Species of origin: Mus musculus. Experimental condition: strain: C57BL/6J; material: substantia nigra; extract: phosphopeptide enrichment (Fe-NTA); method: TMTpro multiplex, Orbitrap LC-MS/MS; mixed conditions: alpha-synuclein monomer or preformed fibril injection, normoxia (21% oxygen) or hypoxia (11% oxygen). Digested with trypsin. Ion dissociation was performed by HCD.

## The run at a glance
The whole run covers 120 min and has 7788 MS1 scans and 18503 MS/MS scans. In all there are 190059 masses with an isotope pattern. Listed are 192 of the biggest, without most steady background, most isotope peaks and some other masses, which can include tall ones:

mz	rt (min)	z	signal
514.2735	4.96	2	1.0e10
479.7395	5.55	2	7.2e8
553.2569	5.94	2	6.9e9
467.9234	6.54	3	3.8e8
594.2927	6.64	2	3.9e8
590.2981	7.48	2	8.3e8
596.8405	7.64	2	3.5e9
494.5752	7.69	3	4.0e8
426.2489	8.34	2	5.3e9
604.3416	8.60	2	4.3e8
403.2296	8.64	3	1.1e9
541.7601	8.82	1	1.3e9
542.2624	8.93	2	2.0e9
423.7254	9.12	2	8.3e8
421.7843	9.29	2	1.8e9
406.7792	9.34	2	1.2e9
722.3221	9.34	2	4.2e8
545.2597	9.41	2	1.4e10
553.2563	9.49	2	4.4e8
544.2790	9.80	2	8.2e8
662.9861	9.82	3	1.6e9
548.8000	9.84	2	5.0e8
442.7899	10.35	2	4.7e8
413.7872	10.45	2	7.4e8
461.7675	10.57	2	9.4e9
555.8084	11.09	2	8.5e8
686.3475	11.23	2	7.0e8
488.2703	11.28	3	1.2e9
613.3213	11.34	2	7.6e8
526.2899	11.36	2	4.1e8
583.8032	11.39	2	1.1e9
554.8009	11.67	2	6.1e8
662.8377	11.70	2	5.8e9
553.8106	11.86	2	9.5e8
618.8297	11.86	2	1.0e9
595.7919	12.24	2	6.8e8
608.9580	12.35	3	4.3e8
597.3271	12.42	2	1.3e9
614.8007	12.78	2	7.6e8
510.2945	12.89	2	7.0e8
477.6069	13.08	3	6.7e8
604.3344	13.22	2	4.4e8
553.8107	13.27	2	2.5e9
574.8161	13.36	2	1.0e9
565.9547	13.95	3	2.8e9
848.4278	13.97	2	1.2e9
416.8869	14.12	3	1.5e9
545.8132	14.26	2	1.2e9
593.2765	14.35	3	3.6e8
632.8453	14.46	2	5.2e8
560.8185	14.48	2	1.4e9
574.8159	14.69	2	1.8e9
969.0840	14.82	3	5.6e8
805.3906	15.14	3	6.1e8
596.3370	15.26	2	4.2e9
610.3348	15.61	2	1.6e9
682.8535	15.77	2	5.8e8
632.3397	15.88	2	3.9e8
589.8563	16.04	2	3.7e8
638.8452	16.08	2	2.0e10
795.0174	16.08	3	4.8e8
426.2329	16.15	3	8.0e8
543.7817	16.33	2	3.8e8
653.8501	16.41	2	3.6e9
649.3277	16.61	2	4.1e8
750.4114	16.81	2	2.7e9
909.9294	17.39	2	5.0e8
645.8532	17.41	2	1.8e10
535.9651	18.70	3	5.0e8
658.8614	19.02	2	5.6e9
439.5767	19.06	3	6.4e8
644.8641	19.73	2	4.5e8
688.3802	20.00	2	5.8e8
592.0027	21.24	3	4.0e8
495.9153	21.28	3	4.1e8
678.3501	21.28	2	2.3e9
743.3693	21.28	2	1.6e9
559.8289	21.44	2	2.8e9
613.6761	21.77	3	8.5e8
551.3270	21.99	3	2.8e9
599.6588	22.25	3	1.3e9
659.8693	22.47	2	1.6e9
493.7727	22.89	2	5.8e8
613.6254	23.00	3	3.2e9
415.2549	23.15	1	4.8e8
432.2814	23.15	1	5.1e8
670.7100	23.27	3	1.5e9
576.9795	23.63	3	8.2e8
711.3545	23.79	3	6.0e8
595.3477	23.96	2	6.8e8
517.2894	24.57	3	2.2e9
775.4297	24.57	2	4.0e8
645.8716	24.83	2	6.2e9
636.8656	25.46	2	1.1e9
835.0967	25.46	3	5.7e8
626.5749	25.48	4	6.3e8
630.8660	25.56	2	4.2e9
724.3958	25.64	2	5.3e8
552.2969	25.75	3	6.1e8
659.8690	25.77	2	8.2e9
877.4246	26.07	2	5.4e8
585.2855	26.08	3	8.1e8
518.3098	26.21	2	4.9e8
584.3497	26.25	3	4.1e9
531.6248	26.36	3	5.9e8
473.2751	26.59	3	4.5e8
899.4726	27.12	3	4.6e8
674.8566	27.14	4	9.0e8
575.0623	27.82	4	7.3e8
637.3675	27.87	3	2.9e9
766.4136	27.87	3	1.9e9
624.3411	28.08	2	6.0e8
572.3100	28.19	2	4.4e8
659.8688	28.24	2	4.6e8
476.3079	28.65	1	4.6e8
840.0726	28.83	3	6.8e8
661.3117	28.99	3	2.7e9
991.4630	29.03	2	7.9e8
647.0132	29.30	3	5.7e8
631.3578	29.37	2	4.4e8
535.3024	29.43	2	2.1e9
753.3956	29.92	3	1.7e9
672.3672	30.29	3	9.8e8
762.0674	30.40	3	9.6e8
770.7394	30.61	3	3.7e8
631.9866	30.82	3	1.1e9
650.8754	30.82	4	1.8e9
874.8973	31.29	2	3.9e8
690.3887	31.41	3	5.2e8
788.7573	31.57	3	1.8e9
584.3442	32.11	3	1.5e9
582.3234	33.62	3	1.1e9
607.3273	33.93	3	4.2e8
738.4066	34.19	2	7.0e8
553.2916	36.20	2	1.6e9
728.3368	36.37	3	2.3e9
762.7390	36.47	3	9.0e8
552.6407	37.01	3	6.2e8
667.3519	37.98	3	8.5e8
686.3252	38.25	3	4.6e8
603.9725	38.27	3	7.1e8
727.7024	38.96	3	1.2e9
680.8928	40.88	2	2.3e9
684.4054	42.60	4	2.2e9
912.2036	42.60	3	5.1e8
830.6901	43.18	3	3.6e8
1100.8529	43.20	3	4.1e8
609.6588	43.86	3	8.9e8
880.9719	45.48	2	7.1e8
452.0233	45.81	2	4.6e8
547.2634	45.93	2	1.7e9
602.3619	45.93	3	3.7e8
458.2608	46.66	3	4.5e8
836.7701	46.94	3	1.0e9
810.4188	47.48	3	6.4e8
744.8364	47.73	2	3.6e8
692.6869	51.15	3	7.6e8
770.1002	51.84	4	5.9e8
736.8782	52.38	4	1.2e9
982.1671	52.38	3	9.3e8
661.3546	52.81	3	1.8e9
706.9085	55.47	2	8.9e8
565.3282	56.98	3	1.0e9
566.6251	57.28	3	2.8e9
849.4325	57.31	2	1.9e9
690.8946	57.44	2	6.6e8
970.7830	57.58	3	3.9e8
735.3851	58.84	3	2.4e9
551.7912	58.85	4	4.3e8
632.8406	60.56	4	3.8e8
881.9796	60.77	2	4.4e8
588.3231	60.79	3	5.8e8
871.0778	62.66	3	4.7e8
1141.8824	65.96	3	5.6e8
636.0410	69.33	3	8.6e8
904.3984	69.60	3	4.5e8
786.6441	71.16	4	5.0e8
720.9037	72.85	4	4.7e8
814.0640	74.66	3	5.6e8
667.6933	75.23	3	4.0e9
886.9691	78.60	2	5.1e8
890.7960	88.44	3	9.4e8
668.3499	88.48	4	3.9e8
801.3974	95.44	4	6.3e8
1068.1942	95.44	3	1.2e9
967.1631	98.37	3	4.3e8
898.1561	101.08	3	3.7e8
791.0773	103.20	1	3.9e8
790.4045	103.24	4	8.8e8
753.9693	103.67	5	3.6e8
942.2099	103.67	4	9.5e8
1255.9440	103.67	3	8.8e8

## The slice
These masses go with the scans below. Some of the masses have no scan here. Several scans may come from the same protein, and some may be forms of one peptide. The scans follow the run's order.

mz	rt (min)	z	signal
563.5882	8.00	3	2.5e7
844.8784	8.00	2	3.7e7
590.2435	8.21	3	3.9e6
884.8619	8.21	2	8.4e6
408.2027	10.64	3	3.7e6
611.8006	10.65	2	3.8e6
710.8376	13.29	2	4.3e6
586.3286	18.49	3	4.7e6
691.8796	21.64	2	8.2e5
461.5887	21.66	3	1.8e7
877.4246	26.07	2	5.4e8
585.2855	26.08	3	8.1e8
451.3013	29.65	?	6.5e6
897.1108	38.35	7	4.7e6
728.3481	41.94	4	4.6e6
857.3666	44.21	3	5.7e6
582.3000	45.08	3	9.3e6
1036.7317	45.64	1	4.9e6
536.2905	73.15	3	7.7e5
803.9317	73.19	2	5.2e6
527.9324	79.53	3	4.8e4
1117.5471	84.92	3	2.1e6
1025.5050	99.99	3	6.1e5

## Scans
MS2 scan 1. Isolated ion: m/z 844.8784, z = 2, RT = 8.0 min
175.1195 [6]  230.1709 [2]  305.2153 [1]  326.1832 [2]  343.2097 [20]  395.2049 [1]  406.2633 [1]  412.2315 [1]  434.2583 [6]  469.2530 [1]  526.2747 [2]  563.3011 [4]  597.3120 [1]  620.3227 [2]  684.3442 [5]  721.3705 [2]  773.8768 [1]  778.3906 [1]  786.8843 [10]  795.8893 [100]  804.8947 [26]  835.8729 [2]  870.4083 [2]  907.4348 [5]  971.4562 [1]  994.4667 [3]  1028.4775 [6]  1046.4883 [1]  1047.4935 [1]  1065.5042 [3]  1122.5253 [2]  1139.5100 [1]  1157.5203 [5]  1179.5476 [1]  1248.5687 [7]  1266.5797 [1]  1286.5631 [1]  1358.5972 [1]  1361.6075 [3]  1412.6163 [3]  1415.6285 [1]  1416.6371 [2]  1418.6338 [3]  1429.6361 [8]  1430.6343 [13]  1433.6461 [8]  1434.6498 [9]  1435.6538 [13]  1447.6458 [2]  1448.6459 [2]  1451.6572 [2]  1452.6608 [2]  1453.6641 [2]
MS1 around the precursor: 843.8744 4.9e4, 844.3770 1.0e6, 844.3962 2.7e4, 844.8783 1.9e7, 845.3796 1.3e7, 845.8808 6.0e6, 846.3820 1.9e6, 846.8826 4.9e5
Assignments:
| m/z | ion |
|---|---|
| 175.1195 | y1 +R |
| 343.2097 | y3 +PA |
| 434.2583 | b1 +(tmtpro)-E |
| 563.3011 | b2 +E |
| 620.3227 | b3 +G |
| 721.3705 | b4 +T |
| 778.3906 | b5 +G |
| 907.4348 | b6 +E |
| 994.4667 | b7 +S |
| 1065.5042 | b8 +A |
| 1122.5253 | b9 +G |
| 1179.5476 | b10 +G |
| 326.1832 | y3-NH3 |
| 412.2315 | y4-H3PO4 |
| 469.2530 | y5-H3PO4 |
| 526.2747 | y6-H3PO4 |
| 597.3120 | y7-H3PO4 |
| 684.3442 | y8-H3PO4 |
| 870.4083 | y10-H3PO4 |
| 971.4562 | y11-H3PO4 |
| 1028.4775 | y12-H3PO4 |
| 1157.5203 | y13-H3PO4 |
| 1047.4935 | b8-H2O |
| 1248.5687 | b11-H3PO4 |
| 406.2633 | a1 |
| 795.8893 | prec-H3PO4²⁺ |
| 835.8729 | prec-H2O²⁺ |
| 305.2153 | tag ion |
Suggested sequence: (tmtpro)-EEGTGESAGGS(ph)PAR, probability 99%
Protein: Syntaphilin (Snph, Q80U23)

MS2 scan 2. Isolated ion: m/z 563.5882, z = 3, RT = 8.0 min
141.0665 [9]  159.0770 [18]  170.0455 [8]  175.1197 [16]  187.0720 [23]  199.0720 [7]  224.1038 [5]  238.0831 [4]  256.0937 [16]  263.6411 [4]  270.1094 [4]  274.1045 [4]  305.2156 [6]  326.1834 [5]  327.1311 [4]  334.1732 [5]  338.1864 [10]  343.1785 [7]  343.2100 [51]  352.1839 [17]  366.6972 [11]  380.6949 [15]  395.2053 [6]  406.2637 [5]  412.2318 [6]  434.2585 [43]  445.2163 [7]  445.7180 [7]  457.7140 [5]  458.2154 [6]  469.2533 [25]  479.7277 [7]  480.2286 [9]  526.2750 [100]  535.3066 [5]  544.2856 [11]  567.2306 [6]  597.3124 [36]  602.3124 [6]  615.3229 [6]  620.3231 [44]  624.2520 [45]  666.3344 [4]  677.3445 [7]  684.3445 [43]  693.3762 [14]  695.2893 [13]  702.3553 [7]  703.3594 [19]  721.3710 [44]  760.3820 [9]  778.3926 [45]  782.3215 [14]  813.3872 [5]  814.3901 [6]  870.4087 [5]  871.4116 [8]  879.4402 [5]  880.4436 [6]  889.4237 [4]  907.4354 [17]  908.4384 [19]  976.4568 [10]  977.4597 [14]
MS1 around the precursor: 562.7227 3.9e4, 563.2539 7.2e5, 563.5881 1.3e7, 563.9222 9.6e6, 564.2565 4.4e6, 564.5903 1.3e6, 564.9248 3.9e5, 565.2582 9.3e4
Same neutral mass as scan 1, at another charge and at about the same time. Shared peaks include that scan's b1, b3, b4, b5, b6, y1 and y3.
Assignments:
| m/z | ion |
|---|---|
| 175.1197 | y1 +R |
| 343.2100 | y3 +PA |
| 567.2306 | y5 +GS(ph) |
| 624.2520 | y6 +G |
| 695.2893 | y7 +A |
| 782.3215 | y8 +S |
| 434.2585 | b1 +(tmtpro)-E |
| 620.3231 | b3 +EG |
| 721.3710 | b4 +T |
| 778.3926 | b5 +G |
| 907.4354 | b6 +E |
| 326.1834 | y3-NH3 |
| 412.2318 | y4-H3PO4 |
| 469.2533 | y5-H3PO4 |
| 526.2750 | y6-H3PO4 |
| 263.6411 | y6-H3PO4²⁺ |
| 597.3124 | y7-H3PO4 |
| 684.3445 | y8-H3PO4 |
| 813.3872 | y9-H3PO4 |
| 870.4087 | y10-H3PO4 |
| 602.3124 | b3-H2O |
| 703.3594 | b4-H2O |
| 760.3820 | b5-H2O |
| 889.4237 | b6-H2O |
| 976.4568 | b7-H2O |
| 406.2637 | a1 |
| 535.3066 | a2 |
| 693.3762 | a4 |
| 879.4402 | a6 |
| 141.0665 | int(GT-H2O) |
| 159.0770 | int(GT) |
| 187.0720 | int(EG) |
| 256.0937 | int(GES-H2O) |
| 274.1045 | int(GES) |
| 305.2156 | tag ion |
| 908.4384 | b6 isotope |
Suggested sequence: (tmtpro)-EEGTGESAGGS(ph)PAR, probability 99%
Protein: Syntaphilin (Snph, Q80U23)

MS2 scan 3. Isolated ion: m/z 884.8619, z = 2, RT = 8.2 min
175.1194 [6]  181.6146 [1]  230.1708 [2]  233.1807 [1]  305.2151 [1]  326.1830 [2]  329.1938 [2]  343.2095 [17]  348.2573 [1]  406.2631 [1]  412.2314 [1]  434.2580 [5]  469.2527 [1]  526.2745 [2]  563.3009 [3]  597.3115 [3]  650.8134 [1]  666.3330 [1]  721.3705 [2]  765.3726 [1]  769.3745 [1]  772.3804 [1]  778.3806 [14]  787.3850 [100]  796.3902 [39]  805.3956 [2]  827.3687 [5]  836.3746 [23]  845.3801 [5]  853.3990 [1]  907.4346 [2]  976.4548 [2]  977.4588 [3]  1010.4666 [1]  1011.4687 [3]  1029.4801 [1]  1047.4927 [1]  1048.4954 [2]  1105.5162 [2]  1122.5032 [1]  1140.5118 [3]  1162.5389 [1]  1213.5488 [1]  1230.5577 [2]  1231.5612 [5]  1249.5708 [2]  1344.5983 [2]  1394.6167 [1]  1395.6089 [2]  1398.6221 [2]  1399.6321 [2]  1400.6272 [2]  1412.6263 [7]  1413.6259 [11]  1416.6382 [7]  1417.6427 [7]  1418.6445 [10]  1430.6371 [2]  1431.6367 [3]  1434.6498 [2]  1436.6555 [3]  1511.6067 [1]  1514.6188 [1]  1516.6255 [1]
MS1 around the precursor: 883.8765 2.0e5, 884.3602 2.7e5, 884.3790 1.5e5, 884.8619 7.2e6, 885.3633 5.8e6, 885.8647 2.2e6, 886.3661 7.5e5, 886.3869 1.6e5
Relative to scan 2, the neutral mass is about 79.97 Da heavier. The peaks in common include scan 2's b1, b4, b6, y1 and y3.
Assignments:
| m/z | ion |
|---|---|
| 175.1194 | y1 +R |
| 343.2095 | y3 +PA |
| 434.2580 | b1 +(tmtpro)-E |
| 563.3009 | b2 +E |
| 721.3705 | b4 +GT |
| 907.4346 | b6 +GE |
| 326.1830 | y3-NH3 |
| 412.2314 | y4-H3PO4 |
| 469.2527 | y5-H3PO4 |
| 526.2745 | y6-H3PO4 |
| 597.3115 | y7-H3PO4 |
| 976.4548 | b7-H3PO4 |
| 1047.4927 | b8-H3PO4 |
| 406.2631 | a1 |
| 305.2151 | tag ion |
Suggested sequence: (tmtpro)-EEGTGES(ph)AGGS(ph)PAR, probability 99%
Protein: Syntaphilin (Snph, Q80U23)

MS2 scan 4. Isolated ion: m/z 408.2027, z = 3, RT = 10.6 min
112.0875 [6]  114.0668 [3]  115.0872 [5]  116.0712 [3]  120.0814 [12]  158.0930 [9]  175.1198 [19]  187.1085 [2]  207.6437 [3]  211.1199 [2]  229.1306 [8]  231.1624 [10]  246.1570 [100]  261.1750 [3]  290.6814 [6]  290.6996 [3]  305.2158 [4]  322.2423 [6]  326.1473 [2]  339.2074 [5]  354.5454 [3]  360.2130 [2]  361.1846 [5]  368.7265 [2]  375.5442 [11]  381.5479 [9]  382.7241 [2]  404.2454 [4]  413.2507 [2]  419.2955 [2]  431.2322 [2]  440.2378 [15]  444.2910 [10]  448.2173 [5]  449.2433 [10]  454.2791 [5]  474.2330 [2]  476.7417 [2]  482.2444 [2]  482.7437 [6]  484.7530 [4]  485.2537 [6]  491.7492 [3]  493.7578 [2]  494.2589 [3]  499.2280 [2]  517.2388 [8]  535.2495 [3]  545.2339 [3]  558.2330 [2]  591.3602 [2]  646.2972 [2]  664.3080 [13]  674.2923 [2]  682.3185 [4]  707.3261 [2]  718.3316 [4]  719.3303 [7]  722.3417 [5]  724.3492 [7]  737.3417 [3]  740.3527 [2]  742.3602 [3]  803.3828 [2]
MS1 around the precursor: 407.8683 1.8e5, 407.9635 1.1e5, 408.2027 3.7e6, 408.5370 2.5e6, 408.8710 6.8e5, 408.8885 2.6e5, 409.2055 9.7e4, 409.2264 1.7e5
Assignments:
| m/z | ion |
|---|---|
| 175.1198 | y1 +R |
| 246.1570 | y2 +A |
| 361.1846 | y3 +D |
| 448.2173 | y4 +S |
| 231.1624 | b1²⁺ +(tmtpro)-R |
| 158.0930 | y1-NH3 |
| 229.1306 | y2-NH3 |
| 517.2388 | y5-H3PO4 |
| 664.3080 | y6-H3PO4 |
| 591.3602 | b2-NH3 |
| 339.2074 | b3-H3PO4²⁺ |
| 382.7241 | b4-H3PO4²⁺ |
| 440.2378 | b5-H3PO4²⁺ |
| 375.5442 | prec-H3PO4³⁺ |
| 112.0875 | imm. R-NH3 |
| 120.0814 | imm. F |
| 305.2158 | tag ion |
Suggested sequence: (tmtpro)-RFS(ph)SDAR, probability 98%
Protein: Breast cancer anti-estrogen resistance protein 3 homolog (Bcar3, Q9QZK2)

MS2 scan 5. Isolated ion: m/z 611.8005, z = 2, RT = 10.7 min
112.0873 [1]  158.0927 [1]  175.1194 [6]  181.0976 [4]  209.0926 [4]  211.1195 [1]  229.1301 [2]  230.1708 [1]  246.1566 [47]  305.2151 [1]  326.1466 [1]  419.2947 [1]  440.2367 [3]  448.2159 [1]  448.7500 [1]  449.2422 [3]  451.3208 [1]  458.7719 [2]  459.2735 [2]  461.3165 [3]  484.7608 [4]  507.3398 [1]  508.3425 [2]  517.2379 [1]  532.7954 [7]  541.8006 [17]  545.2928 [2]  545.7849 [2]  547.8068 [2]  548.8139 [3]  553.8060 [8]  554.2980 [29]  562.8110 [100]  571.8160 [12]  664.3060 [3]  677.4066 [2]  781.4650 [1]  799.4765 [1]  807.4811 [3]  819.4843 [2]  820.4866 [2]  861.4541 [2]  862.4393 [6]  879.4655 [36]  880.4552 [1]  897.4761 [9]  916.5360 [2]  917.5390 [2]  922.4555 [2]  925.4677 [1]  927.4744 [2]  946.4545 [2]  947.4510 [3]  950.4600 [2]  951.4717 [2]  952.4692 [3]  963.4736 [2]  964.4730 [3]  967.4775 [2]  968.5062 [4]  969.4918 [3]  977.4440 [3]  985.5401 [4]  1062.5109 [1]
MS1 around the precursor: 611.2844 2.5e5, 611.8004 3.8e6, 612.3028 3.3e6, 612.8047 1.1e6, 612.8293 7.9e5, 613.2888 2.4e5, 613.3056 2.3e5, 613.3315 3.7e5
The same neutral mass as scan 4, at another charge and at about the same time. Shared peaks include that scan's y1, y2 and y4.
Assignments:
| m/z | ion |
|---|---|
| 175.1194 | y1 +R |
| 246.1566 | y2 +A |
| 448.2159 | y4 +SD |
| 461.3165 | b1 +(tmtpro)-R |
| 977.4440 | b5 |
| 158.0927 | y1-NH3 |
| 229.1301 | y2-NH3 |
| 517.2379 | y5-H3PO4 |
| 664.3060 | y6-H3PO4 |
| 677.4066 | b3-H3PO4 |
| 879.4655 | b5-H3PO4 |
| 440.2367 | b5-H3PO4²⁺ |
| 562.8110 | prec-H3PO4²⁺ |
| 112.0873 | imm. R-NH3 |
| 305.2151 | tag ion |
Suggested sequence: (tmtpro)-RFS(ph)SDAR, probability 95%
Protein: Breast cancer anti-estrogen resistance protein 3 homolog (Bcar3, Q9QZK2)

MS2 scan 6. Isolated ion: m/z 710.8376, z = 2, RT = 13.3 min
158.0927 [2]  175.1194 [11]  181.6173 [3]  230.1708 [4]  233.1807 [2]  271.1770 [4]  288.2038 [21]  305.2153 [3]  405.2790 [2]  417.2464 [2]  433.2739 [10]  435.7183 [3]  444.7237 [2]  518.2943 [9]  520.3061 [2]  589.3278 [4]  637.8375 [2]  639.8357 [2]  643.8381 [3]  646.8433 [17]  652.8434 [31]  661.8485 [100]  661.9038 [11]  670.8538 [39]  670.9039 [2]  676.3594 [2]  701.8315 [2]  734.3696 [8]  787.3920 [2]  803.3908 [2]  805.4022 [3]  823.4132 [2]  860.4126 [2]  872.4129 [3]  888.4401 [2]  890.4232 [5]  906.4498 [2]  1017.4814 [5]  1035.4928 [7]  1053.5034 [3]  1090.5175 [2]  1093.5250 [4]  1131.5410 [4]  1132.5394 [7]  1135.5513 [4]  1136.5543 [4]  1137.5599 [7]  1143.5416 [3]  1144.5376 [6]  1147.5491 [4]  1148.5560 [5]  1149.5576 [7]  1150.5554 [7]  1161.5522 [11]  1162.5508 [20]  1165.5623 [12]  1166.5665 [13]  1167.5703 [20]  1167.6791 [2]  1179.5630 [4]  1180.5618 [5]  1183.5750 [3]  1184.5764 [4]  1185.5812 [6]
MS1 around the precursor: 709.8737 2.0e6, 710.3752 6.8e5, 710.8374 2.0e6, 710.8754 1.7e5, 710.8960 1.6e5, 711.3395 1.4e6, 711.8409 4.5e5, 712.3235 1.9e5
Assignments:
| m/z | ion |
|---|---|
| 175.1194 | y1 +R |
| 288.2038 | y2 +L |
| 417.2464 | y3 +E |
| 518.2943 | y4 +T |
| 734.3696 | y6 +SE |
| 433.2739 | b1 +(tmtpro)-Q |
| 520.3061 | b2 +S |
| 158.0927 | y1-NH3 |
| 271.1770 | y2-NH3 |
| 803.3908 | y7-H3PO4 |
| 890.4232 | y8-H3PO4 |
| 589.3278 | b3-H3PO4 |
| 676.3594 | b4-H3PO4 |
| 805.4022 | b5-H3PO4 |
| 906.4498 | b6-H3PO4 |
| 1035.4928 | b7-H3PO4 |
| 405.2790 | a1 |
| 661.8485 | prec-H3PO4²⁺ |
| 701.8315 | prec-H2O²⁺ |
| 305.2153 | tag ion |
Suggested sequence: (tmtpro)-QSS(ph)SETELR, probability 98%
Protein: cAMP-regulated phosphoprotein 21 (Arpp21, Q9DCB4)

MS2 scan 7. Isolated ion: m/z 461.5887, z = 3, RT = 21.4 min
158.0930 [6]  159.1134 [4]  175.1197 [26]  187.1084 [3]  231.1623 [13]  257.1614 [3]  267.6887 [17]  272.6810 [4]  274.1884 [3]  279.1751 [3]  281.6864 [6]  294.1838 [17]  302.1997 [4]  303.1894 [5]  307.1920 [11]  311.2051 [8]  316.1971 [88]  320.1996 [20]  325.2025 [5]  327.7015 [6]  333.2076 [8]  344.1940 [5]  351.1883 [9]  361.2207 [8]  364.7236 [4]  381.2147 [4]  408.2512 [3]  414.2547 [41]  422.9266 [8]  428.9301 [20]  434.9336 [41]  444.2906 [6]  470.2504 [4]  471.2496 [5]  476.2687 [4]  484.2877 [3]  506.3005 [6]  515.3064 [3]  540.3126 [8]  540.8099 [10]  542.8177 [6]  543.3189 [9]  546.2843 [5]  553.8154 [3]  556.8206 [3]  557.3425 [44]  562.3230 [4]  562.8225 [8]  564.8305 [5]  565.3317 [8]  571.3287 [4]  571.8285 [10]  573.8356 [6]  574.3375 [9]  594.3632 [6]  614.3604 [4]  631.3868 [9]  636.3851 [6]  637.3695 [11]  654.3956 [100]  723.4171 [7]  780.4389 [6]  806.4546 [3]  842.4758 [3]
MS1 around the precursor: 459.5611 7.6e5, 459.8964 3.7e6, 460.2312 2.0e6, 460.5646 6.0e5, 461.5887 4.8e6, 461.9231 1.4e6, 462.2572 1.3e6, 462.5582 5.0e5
Assignments:
| m/z | ion |
|---|---|
| 175.1197 | y1 +R |
| 274.1884 | y2 +V |
| 361.2207 | y3 +S |
| 557.3425 | y5 +PV |
| 279.1751 | y5²⁺ |
| 654.3956 | y6 +P |
| 327.7015 | y6²⁺ |
| 231.1623 | b1²⁺ +(tmtpro)-R |
| 281.6864 | b2²⁺ +T |
| 158.0930 | y1-NH3 |
| 257.1614 | y2-NH3 |
| 344.1940 | y3-NH3 |
| 540.3126 | y5-NH3 |
| 636.3851 | y6-H2O |
| 637.3695 | y6-NH3 |
| 723.4171 | y7-H3PO4 |
| 272.6810 | b2-H2O²⁺ |
| 631.3868 | b3-H3PO4 |
| 316.1971 | b3-H3PO4²⁺ |
| 364.7236 | b4-H3PO4²⁺ |
| 506.3005 | b7-H3PO4²⁺ |
| 546.2843 | b7-H2O²⁺ |
| 428.9301 | prec-H3PO4³⁺ |
| 159.1134 | int(VS-CO) |
| 187.1084 | int(VS) |
| 294.1838 | int(PPV) |
| 381.2147 | int(PPVS) |
Suggested sequence: (tmtpro)-RTS(ph)PPVSVR, probability 98%
Protein: Syntaphilin (Snph, Q80U23)

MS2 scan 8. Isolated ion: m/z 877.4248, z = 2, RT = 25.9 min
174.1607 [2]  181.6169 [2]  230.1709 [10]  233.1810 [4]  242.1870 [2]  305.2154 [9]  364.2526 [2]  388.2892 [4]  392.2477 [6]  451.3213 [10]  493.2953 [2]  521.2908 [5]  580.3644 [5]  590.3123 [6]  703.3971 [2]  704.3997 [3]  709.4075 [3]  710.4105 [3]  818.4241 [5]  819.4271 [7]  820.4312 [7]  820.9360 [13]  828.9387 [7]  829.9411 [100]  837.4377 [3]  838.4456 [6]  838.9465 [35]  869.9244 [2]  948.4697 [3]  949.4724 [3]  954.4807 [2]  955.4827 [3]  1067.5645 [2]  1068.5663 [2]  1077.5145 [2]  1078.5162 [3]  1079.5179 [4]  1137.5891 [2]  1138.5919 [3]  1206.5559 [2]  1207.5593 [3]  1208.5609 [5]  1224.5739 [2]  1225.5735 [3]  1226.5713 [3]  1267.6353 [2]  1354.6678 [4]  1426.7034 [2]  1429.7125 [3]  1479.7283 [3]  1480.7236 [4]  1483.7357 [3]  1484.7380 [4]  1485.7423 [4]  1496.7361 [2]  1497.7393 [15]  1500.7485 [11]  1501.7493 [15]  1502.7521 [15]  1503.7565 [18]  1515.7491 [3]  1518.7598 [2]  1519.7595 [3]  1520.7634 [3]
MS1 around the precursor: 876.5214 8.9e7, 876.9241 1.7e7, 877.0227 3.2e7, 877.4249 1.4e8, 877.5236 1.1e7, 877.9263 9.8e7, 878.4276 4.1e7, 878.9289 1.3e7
Assignments:
| m/z | ion |
|---|---|
| 451.3213 | y1 +K(tmtpro) |
| 580.3644 | y2 +E |
| 709.4075 | y3 +E |
| 838.4456 | y4 +E |
| 392.2477 | b1 +(tmtpro)-S |
| 521.2908 | b2 +E |
| 590.3123 | b3-H3PO4 |
| 703.3971 | b4-H3PO4 |
| 818.4241 | b5-H3PO4 |
| 364.2526 | a1 |
| 493.2953 | a2 |
| 305.2154 | tag ion |
Suggested sequence: (tmtpro)-SES(ph)LDEEEK(tmtpro), probability 90%
Protein: cAMP-regulated phosphoprotein 21 (Arpp21, Q9DCB4)

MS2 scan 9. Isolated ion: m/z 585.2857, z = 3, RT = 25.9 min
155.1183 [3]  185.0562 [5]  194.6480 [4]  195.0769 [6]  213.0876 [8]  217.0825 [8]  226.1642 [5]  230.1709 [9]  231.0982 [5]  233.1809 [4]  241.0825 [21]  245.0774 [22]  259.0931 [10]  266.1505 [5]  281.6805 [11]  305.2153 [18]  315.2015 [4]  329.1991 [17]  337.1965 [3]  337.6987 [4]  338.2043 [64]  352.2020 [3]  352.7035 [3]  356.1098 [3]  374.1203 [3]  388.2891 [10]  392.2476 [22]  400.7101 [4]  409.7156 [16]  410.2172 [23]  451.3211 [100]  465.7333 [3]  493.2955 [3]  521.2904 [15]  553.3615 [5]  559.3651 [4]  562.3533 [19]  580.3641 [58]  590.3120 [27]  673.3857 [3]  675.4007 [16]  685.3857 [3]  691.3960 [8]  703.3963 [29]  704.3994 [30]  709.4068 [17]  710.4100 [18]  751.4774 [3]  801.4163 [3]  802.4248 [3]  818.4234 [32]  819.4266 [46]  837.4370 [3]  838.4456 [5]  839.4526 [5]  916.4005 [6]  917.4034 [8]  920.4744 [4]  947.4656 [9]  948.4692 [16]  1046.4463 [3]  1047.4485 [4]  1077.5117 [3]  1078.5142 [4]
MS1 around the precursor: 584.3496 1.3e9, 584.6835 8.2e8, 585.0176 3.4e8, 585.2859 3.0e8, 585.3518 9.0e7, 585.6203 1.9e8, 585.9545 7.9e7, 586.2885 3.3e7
Same neutral mass as scan 8, at another charge and at about the same time. Shared peaks include that scan's b1, b2, y1, y2, y3 and y4.
Assignments:
| m/z | ion |
|---|---|
| 451.3211 | y1 +K(tmtpro) |
| 226.1642 | y1²⁺ |
| 580.3641 | y2 +E |
| 709.4068 | y3 +E |
| 838.4456 | y4 +E |
| 392.2476 | b1 +(tmtpro)-S |
| 521.2904 | b2 +E |
| 916.4005 | b5 +S(ph)LD |
| 562.3533 | y2-H2O |
| 281.6805 | y2-H2O²⁺ |
| 691.3960 | y3-H2O |
| 590.3120 | b3-H3PO4 |
| 703.3963 | b4-H3PO4 |
| 818.4234 | b5-H3PO4 |
| 947.4656 | b6-H3PO4 |
| 493.2955 | a2 |
| 217.0825 | int(DE-CO) |
| 231.0982 | int(EE-CO) |
| 241.0825 | int(EE-H2O) |
| 245.0774 | int(DE) |
| 259.0931 | int(EE) |
| 356.1098 | int(DEE-H2O) |
| 374.1203 | int(DEE) |
| 305.2153 | tag ion |
| 839.4526 | y4 isotope |
Suggested sequence: (tmtpro)-SES(ph)LDEEEK(tmtpro), probability 99%
Protein: cAMP-regulated phosphoprotein 21 (Arpp21, Q9DCB4)

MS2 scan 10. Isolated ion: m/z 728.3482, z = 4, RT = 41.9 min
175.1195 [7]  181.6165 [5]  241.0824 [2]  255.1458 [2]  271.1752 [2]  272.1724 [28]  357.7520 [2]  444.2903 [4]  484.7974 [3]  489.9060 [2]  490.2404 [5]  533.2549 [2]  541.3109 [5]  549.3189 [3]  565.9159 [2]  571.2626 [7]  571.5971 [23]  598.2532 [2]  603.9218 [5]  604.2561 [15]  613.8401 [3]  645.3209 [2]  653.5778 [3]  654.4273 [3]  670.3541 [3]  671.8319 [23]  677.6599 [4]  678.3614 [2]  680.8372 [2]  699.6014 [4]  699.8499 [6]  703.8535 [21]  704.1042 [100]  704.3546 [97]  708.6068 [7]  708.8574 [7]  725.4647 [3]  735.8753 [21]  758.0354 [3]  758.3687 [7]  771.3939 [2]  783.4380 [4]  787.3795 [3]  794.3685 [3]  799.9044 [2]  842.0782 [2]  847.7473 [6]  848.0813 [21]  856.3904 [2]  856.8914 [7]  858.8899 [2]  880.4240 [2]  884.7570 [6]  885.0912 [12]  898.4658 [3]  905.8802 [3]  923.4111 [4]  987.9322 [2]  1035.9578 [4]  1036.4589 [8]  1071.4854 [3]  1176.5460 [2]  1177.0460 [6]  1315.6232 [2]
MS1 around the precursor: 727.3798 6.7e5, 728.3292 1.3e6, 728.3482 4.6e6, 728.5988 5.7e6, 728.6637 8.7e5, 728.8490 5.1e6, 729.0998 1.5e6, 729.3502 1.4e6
Assignments:
| m/z | ion |
|---|---|
| 175.1195 | y1 +R |
| 272.1724 | y2 +P |
| 484.7974 | b6²⁺ |
| 549.3189 | b7²⁺ +E |
| 613.8401 | b8²⁺ +E |
| 678.3614 | b9²⁺ +E |
| 735.8753 | b10²⁺ +D |
| 771.3939 | b11²⁺ +A |
| 799.9044 | b12²⁺ +G |
| 758.0354 | b17³⁺ |
| 255.1458 | y2-NH3 |
| 541.3109 | y5-H3PO4 |
| 670.3541 | y6-H3PO4 |
| 783.4380 | y7-H3PO4 |
| 898.4658 | y8-H3PO4 |
| 671.8319 | y12-H3PO4²⁺ |
| 1035.9578 | y18-H3PO4²⁺ |
| 1071.4854 | y19-H3PO4²⁺ |
| 1176.5460 | y21-H3PO4²⁺ |
| 271.1752 | b2-NH3²⁺ |
| 654.4273 | b3-NH3 |
| 725.4647 | b4-NH3 |
| 703.8535 | prec-H3PO4⁴⁺ |
| 758.3687 | b17³⁺ isotope |
| 1036.4589 | y18-H3PO4²⁺ isotope |
Suggested sequence: (tmtpro)-RPLAPEEEEDAGC(cam)RDLESLS(ph)PR, probability 85% / (tmtpro)-RPLAPEEEEDAGC(cam)RDLES(ph)LSPR, probability 15%
The site of the modification is ambiguous.
Protein: Protein FAM131B (Fam131b, Q3TY60)

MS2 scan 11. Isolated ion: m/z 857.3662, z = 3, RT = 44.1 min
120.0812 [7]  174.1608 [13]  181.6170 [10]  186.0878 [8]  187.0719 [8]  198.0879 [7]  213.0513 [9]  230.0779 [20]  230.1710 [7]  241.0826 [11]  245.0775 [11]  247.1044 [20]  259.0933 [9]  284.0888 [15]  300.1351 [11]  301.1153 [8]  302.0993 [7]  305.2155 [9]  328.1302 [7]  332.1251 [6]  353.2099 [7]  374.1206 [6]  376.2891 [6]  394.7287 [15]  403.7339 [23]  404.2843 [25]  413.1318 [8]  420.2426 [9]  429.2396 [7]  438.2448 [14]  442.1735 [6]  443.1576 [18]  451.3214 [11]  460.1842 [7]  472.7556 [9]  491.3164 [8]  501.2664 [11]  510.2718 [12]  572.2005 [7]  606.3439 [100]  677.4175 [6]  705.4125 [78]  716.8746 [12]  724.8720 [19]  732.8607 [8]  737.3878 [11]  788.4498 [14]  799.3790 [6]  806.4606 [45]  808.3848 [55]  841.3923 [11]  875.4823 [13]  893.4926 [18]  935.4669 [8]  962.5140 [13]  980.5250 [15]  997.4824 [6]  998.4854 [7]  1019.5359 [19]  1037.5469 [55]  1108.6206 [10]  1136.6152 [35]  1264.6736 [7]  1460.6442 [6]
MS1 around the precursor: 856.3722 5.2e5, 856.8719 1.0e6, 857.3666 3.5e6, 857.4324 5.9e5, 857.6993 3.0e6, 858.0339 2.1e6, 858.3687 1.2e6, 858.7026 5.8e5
Assignments:
| m/z | ion |
|---|---|
| 247.1044 | y2 +NN |
| 404.2843 | b1 +(tmtpro)-V |
| 491.3164 | b2 +S |
| 606.3439 | b3 +D |
| 705.4125 | b4 +V |
| 806.4606 | b5 +T |
| 893.4926 | b6 +S |
| 980.5250 | b7 +S |
| 1037.5469 | b8 +G |
| 1136.6152 | b9 +V |
| 1264.6736 | b10 +Q |
| 230.0779 | y2-NH3 |
| 301.1153 | y3-NH3 |
| 788.4498 | b5-H2O |
| 875.4823 | b6-H2O |
| 962.5140 | b7-H2O |
| 1019.5359 | b8-H2O |
| 376.2891 | a1 |
| 677.4175 | a4 |
| 1108.6206 | a9 |
| 186.0878 | int(AN) |
| 187.0719 | int(EG) |
| 241.0826 | int(EE-H2O) |
| 245.0775 | int(DE) |
| 259.0933 | int(EE) |
| 284.0888 | int(EGD-H2O) |
| 302.0993 | int(EGD) |
| 374.1206 | int(DEE) |
| 120.0812 | imm. F |
| 305.2155 | tag ion |
Suggested sequence: (tmtpro)-VSDVTSSGVQS(ph)FDEEEGDANN, probability 99%
Protein: Protein FAM131B (Fam131b, Q3TY60)

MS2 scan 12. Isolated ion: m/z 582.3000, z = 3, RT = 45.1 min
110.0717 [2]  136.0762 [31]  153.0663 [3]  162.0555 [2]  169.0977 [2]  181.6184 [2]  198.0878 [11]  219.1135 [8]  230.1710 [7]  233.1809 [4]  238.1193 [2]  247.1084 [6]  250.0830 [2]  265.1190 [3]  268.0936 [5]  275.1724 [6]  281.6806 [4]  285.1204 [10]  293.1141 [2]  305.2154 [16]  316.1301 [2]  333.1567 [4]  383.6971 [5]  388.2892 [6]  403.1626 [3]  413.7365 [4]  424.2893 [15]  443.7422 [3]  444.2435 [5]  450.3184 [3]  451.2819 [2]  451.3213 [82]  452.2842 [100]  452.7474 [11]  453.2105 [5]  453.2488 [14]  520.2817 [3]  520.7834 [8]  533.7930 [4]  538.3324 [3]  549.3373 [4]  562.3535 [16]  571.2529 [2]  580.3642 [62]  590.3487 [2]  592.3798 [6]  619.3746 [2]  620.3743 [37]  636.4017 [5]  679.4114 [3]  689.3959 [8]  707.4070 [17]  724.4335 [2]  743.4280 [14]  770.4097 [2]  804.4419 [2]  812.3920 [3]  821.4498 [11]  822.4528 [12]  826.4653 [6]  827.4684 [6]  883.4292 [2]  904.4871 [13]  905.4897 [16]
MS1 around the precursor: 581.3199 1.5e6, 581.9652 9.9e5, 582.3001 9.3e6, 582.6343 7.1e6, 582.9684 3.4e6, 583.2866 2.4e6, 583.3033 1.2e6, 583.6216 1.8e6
Assignments:
| m/z | ion |
|---|---|
| 451.3213 | y1 +K(tmtpro) |
| 580.3642 | y2 +E |
| 743.4280 | y3 +Y |
| 452.2842 | b1 +(tmtpro)-F |
| 549.3373 | b2 +P |
| 620.3743 | b3 +A |
| 707.4070 | b4 +S |
| 821.4498 | b5 +N |
| 562.3535 | y2-H2O |
| 281.6806 | y2-H2O²⁺ |
| 826.4653 | y4-H3PO4 |
| 413.7365 | y4-H3PO4²⁺ |
| 689.3959 | b4-H2O |
| 904.4871 | b6-H3PO4 |
| 424.2893 | a1 |
| 592.3798 | a3 |
| 679.4114 | a4 |
| 169.0977 | int(PA) |
| 265.1190 | int(YE-CO) |
| 293.1141 | int(YE) |
| 136.0762 | imm. Y |
| 305.2154 | tag ion |
| 827.4684 | y4-H3PO4 isotope |
Suggested sequence: (tmtpro)-FPASNT(ph)YEK(tmtpro), probability 99%
Protein: Syntaphilin (Snph, Q80U23)

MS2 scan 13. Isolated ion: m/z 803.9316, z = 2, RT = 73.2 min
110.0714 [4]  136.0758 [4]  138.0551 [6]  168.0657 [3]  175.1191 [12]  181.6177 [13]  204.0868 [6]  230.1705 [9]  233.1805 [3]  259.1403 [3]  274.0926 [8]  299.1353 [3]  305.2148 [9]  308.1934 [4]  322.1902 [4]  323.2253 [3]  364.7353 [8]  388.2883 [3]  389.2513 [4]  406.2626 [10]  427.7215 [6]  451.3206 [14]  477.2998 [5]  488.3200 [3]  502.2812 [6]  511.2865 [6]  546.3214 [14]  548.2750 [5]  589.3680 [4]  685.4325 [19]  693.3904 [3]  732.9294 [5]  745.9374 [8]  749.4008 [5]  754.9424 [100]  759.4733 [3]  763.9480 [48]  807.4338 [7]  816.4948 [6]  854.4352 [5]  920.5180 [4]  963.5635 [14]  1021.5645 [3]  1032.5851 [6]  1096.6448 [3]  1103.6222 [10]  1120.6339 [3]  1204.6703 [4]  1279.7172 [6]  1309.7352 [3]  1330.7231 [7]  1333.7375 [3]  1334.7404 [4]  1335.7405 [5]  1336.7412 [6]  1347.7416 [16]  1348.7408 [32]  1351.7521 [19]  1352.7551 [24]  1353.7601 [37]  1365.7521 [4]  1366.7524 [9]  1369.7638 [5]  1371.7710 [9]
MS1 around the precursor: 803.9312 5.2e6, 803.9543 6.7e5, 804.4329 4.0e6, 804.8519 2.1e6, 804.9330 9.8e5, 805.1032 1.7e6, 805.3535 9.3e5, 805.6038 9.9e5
Assignments:
| m/z | ion |
|---|---|
| 175.1191 | y1 +R |
| 389.2513 | y3 +LT |
| 488.3200 | y4 +V |
| 589.3680 | y5 +T |
| 759.4733 | y7 +GI |
| 816.4948 | y8 +G |
| 963.5635 | y9 +F |
| 406.2626 | b1 +(tmtpro)-T |
| 477.2998 | b2 +A |
| 259.1403 | y2-NH3 |
| 1032.5851 | y10-H3PO4 |
| 1103.6222 | y11-H3PO4 |
| 546.3214 | b3-H3PO4 |
| 693.3904 | b4-H3PO4 |
| 807.4338 | b6-H3PO4 |
| 920.5180 | b7-H3PO4 |
| 1021.5645 | b8-H3PO4 |
| 1120.6339 | b9-H3PO4 |
| 754.9424 | prec-H3PO4²⁺ |
| 305.2148 | tag ion |
Suggested sequence: (tmtpro)-TAS(ph)FGGITVLTR, probability 99%
Protein: cAMP-regulated phosphoprotein 21 (Arpp21, Q9DCB4)

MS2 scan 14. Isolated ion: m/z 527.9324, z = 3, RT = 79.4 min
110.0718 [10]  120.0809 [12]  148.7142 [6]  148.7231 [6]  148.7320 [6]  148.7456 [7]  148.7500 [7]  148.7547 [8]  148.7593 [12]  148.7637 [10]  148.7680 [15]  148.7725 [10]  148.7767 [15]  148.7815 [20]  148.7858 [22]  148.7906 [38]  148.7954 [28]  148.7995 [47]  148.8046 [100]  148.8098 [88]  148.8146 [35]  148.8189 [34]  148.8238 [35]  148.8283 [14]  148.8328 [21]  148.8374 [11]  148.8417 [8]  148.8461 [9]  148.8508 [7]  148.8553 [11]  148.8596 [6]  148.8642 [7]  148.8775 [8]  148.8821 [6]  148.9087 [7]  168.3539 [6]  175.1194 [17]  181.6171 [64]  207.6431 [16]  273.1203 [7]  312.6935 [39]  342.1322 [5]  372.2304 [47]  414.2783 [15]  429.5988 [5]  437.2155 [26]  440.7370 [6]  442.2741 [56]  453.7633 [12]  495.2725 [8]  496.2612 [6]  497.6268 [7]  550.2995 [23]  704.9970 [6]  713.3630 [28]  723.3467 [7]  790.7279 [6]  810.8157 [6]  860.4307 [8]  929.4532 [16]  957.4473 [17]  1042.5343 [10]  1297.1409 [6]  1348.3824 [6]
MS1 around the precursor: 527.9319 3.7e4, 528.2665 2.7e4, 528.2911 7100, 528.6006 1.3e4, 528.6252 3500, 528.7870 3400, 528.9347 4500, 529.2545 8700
Assignments:
| m/z | ion |
|---|---|
| 175.1194 | y1 +R |
| 437.2155 | y3 +FD |
| 550.2995 | y4 +I |
| 713.3630 | y5 +Y |
| 860.4307 | y6 +F |
| 442.2741 | b1 +(tmtpro)-H |
| 273.1203 | y2-NH3 |
| 929.4532 | y7-H3PO4 |
| 1042.5343 | y8-H3PO4 |
| 312.6935 | b3-H3PO4²⁺ |
| 414.2783 | a1 |
| 495.2725 | prec-H3PO4³⁺ |
| 110.0718 | imm. H |
| 120.0809 | imm. F |
Suggested sequence: (tmtpro)-HLS(ph)FYIFDR, probability 99%
Protein: Ras GTPase-activating protein 3 (Rasa3, Q60790)

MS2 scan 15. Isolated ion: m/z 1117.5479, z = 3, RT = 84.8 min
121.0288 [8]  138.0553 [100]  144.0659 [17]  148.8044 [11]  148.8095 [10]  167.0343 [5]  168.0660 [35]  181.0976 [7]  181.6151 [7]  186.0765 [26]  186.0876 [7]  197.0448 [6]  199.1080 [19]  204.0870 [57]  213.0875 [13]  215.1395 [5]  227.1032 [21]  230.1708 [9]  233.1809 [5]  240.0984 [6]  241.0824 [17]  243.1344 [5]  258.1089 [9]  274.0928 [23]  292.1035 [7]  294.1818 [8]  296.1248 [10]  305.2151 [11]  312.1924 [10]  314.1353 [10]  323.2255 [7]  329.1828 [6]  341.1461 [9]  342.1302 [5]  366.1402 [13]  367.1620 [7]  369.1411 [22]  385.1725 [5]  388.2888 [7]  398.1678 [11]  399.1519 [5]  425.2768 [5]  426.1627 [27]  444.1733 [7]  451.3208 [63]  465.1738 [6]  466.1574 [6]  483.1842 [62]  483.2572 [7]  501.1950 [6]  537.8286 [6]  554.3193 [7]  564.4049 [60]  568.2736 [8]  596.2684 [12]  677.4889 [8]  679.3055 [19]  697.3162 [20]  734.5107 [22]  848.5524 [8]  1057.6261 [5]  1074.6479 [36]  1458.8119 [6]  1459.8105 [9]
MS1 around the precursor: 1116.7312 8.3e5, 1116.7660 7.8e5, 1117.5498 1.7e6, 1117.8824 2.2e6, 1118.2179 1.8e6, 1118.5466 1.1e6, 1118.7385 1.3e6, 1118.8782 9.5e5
Assignments:
| m/z | ion |
|---|---|
| 451.3208 | y1 +K(tmtpro) |
| 564.4049 | y2 +L |
| 677.4889 | y3 +I |
| 734.5107 | y4 +G |
| 848.5524 | y5 +N |
| 1074.6479 | y7 +PE |
| 537.8286 | y7²⁺ |
| 1458.8119 | y11 |
| 1057.6261 | y7-NH3 |
| 241.0824 | b2-H3PO4 |
| 369.1411 | b3-H3PO4 |
| 426.1627 | b4-H3PO4 |
| 483.1842 | b5-H3PO4 |
| 596.2684 | b6-H3PO4 |
| 697.3162 | b7-H3PO4 |
| 294.1818 | int(LTP-H2O) |
| 296.1248 | int(PES-H2O) |
| 312.1924 | int(LTP) |
| 314.1353 | int(PES) |
| 329.1828 | int(GGLT) |
| 341.1461 | int(PEN) |
| 385.1725 | int(PESA) |
| 398.1678 | int(PENG) |
| 425.2768 | int(PTIL) |
| 444.1733 | int(EEGQ) |
| 554.3193 | int(PTILE) |
| 305.2151 | tag ion |
| 1459.8105 | y11 isotope |
Suggested sequence: (ac)-S(ph)EQGGLTPTILEEGQTEPESAPENGILK(tmtpro), probability 70% / (ac)-SEQGGLT(ph)PTILEEGQTEPESAPENGILK(tmtpro), probability 15% / something else, probability 15%
The site of the modification is ambiguous.
Protein: cAMP-regulated phosphoprotein 21 (Arpp21, Q9DCB4)

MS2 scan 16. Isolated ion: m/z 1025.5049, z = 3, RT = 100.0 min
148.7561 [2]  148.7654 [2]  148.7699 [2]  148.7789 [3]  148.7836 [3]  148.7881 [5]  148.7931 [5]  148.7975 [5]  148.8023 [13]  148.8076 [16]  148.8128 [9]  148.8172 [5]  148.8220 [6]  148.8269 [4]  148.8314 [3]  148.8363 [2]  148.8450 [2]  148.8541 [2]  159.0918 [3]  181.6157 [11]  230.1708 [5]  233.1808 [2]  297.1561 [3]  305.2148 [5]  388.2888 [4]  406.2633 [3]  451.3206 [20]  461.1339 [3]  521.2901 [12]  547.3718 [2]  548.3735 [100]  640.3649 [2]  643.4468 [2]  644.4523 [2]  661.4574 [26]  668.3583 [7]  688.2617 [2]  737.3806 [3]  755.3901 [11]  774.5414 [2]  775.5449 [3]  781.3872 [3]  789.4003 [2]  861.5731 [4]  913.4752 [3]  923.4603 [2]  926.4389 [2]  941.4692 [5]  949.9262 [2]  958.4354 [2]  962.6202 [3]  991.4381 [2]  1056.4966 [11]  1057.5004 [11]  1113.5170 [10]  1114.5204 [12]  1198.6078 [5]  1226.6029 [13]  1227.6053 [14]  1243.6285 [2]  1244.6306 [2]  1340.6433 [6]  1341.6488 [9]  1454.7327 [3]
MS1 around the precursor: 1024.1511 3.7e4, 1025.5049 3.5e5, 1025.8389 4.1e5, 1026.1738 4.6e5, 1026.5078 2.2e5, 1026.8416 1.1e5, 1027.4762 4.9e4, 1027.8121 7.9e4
Assignments:
| m/z | ion |
|---|---|
| 451.3206 | y1 +K(tmtpro) |
| 548.3735 | y2 +P |
| 661.4574 | y3 +L |
| 774.5414 | y4 +I |
| 861.5731 | y5 +S |
| 962.6202 | y6 +T |
| 406.2633 | b1 +(tmtpro)-T |
| 521.2901 | b2 +D |
| 668.3583 | b3 +F |
| 755.3901 | b4 +S |
| 941.4692 | b5 +W |
| 1056.4966 | b6 +D |
| 1113.5170 | b7 +G |
| 1226.6029 | b8 +I |
| 1340.6433 | b9 +N |
| 643.4468 | y3-H2O |
| 737.3806 | b4-H2O |
| 923.4603 | b5-H2O |
| 640.3649 | a3 |
| 913.4752 | a5 |
| 1198.6078 | a8 |
| 159.0918 | imm. W |
| 305.2148 | tag ion |
| 1057.5004 | b6 isotope |
| 1114.5204 | b7 isotope |
| 1227.6053 | b8 isotope |
| 1341.6488 | b9 isotope |
Suggested sequence: (tmtpro)-TDFSWDGINLS(ph)M(ox)EDTTSILPK(tmtpro), probability 70% / (tmtpro)-TDFSWDGINLSM(ox)EDT(ph)TSILPK(tmtpro), probability 25%
The site of the modification is ambiguous.
Protein: Protein FAM131B (Fam131b, Q3TY60)

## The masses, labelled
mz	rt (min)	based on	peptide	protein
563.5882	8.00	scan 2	(tmtpro)-EEGTGESAGGS(ph)PAR	Snph
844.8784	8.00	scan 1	(tmtpro)-EEGTGESAGGS(ph)PAR	Snph
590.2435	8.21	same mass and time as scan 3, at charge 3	(tmtpro)-EEGTGES(ph)AGGS(ph)PAR	Snph
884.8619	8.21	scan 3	(tmtpro)-EEGTGES(ph)AGGS(ph)PAR	Snph
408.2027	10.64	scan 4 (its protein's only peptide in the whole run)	(tmtpro)-RFS(ph)SDAR	Bcar3 (rests on one peptide)
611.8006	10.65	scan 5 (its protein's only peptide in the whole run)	(tmtpro)-RFS(ph)SDAR	Bcar3 (rests on one peptide)
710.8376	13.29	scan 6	(tmtpro)-QSS(ph)SETELR	Arpp21
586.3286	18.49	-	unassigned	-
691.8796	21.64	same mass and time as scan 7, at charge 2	(tmtpro)-RTS(ph)PPVSVR	Snph
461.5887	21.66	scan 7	(tmtpro)-RTS(ph)PPVSVR	Snph
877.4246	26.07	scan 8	(tmtpro)-SES(ph)LDEEEK(tmtpro)	Arpp21
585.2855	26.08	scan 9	(tmtpro)-SES(ph)LDEEEK(tmtpro)	Arpp21
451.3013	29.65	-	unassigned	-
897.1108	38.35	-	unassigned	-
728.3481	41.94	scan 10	(tmtpro)-RPLAPEEEEDAGC(cam)RDLESLS(ph)PR (site uncertain)	Fam131b
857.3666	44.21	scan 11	(tmtpro)-VSDVTSSGVQS(ph)FDEEEGDANN	Fam131b
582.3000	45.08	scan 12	(tmtpro)-FPASNT(ph)YEK(tmtpro)	Snph
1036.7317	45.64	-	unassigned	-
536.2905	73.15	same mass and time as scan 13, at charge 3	(tmtpro)-TAS(ph)FGGITVLTR	Arpp21
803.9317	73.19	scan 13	(tmtpro)-TAS(ph)FGGITVLTR	Arpp21
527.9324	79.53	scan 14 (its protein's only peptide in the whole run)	(tmtpro)-HLS(ph)FYIFDR	Rasa3 (rests on one peptide)
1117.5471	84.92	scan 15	(ac)-S(ph)EQGGLTPTILEEGQTEPESAPENGILK(tmtpro) (site uncertain)	Arpp21
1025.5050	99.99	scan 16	(tmtpro)-TDFSWDGINLS(ph)M(ox)EDTTSILPK(tmtpro) (site uncertain)	Fam131b

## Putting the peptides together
- Scans 1, 2, 3, 7 and 12: 3 peptides of Syntaphilin (Snph, Q80U23). These scans cover residues 18-26, 194-207 and 287-295 of its 495 residues.
- Scans 6, 8, 9, 13 and 15: 4 peptides of cAMP-regulated phosphoprotein 21 (Arpp21, Q9DCB4). These scans cover residues 2-38, 344-352 and 379-390 of its 807 residues.
- Scans 10, 11 and 16: 3 peptides of Protein FAM131B (Fam131b, Q3TY60). These scans cover residues 22-42, 278-299 and 312-332 of its 332 residues.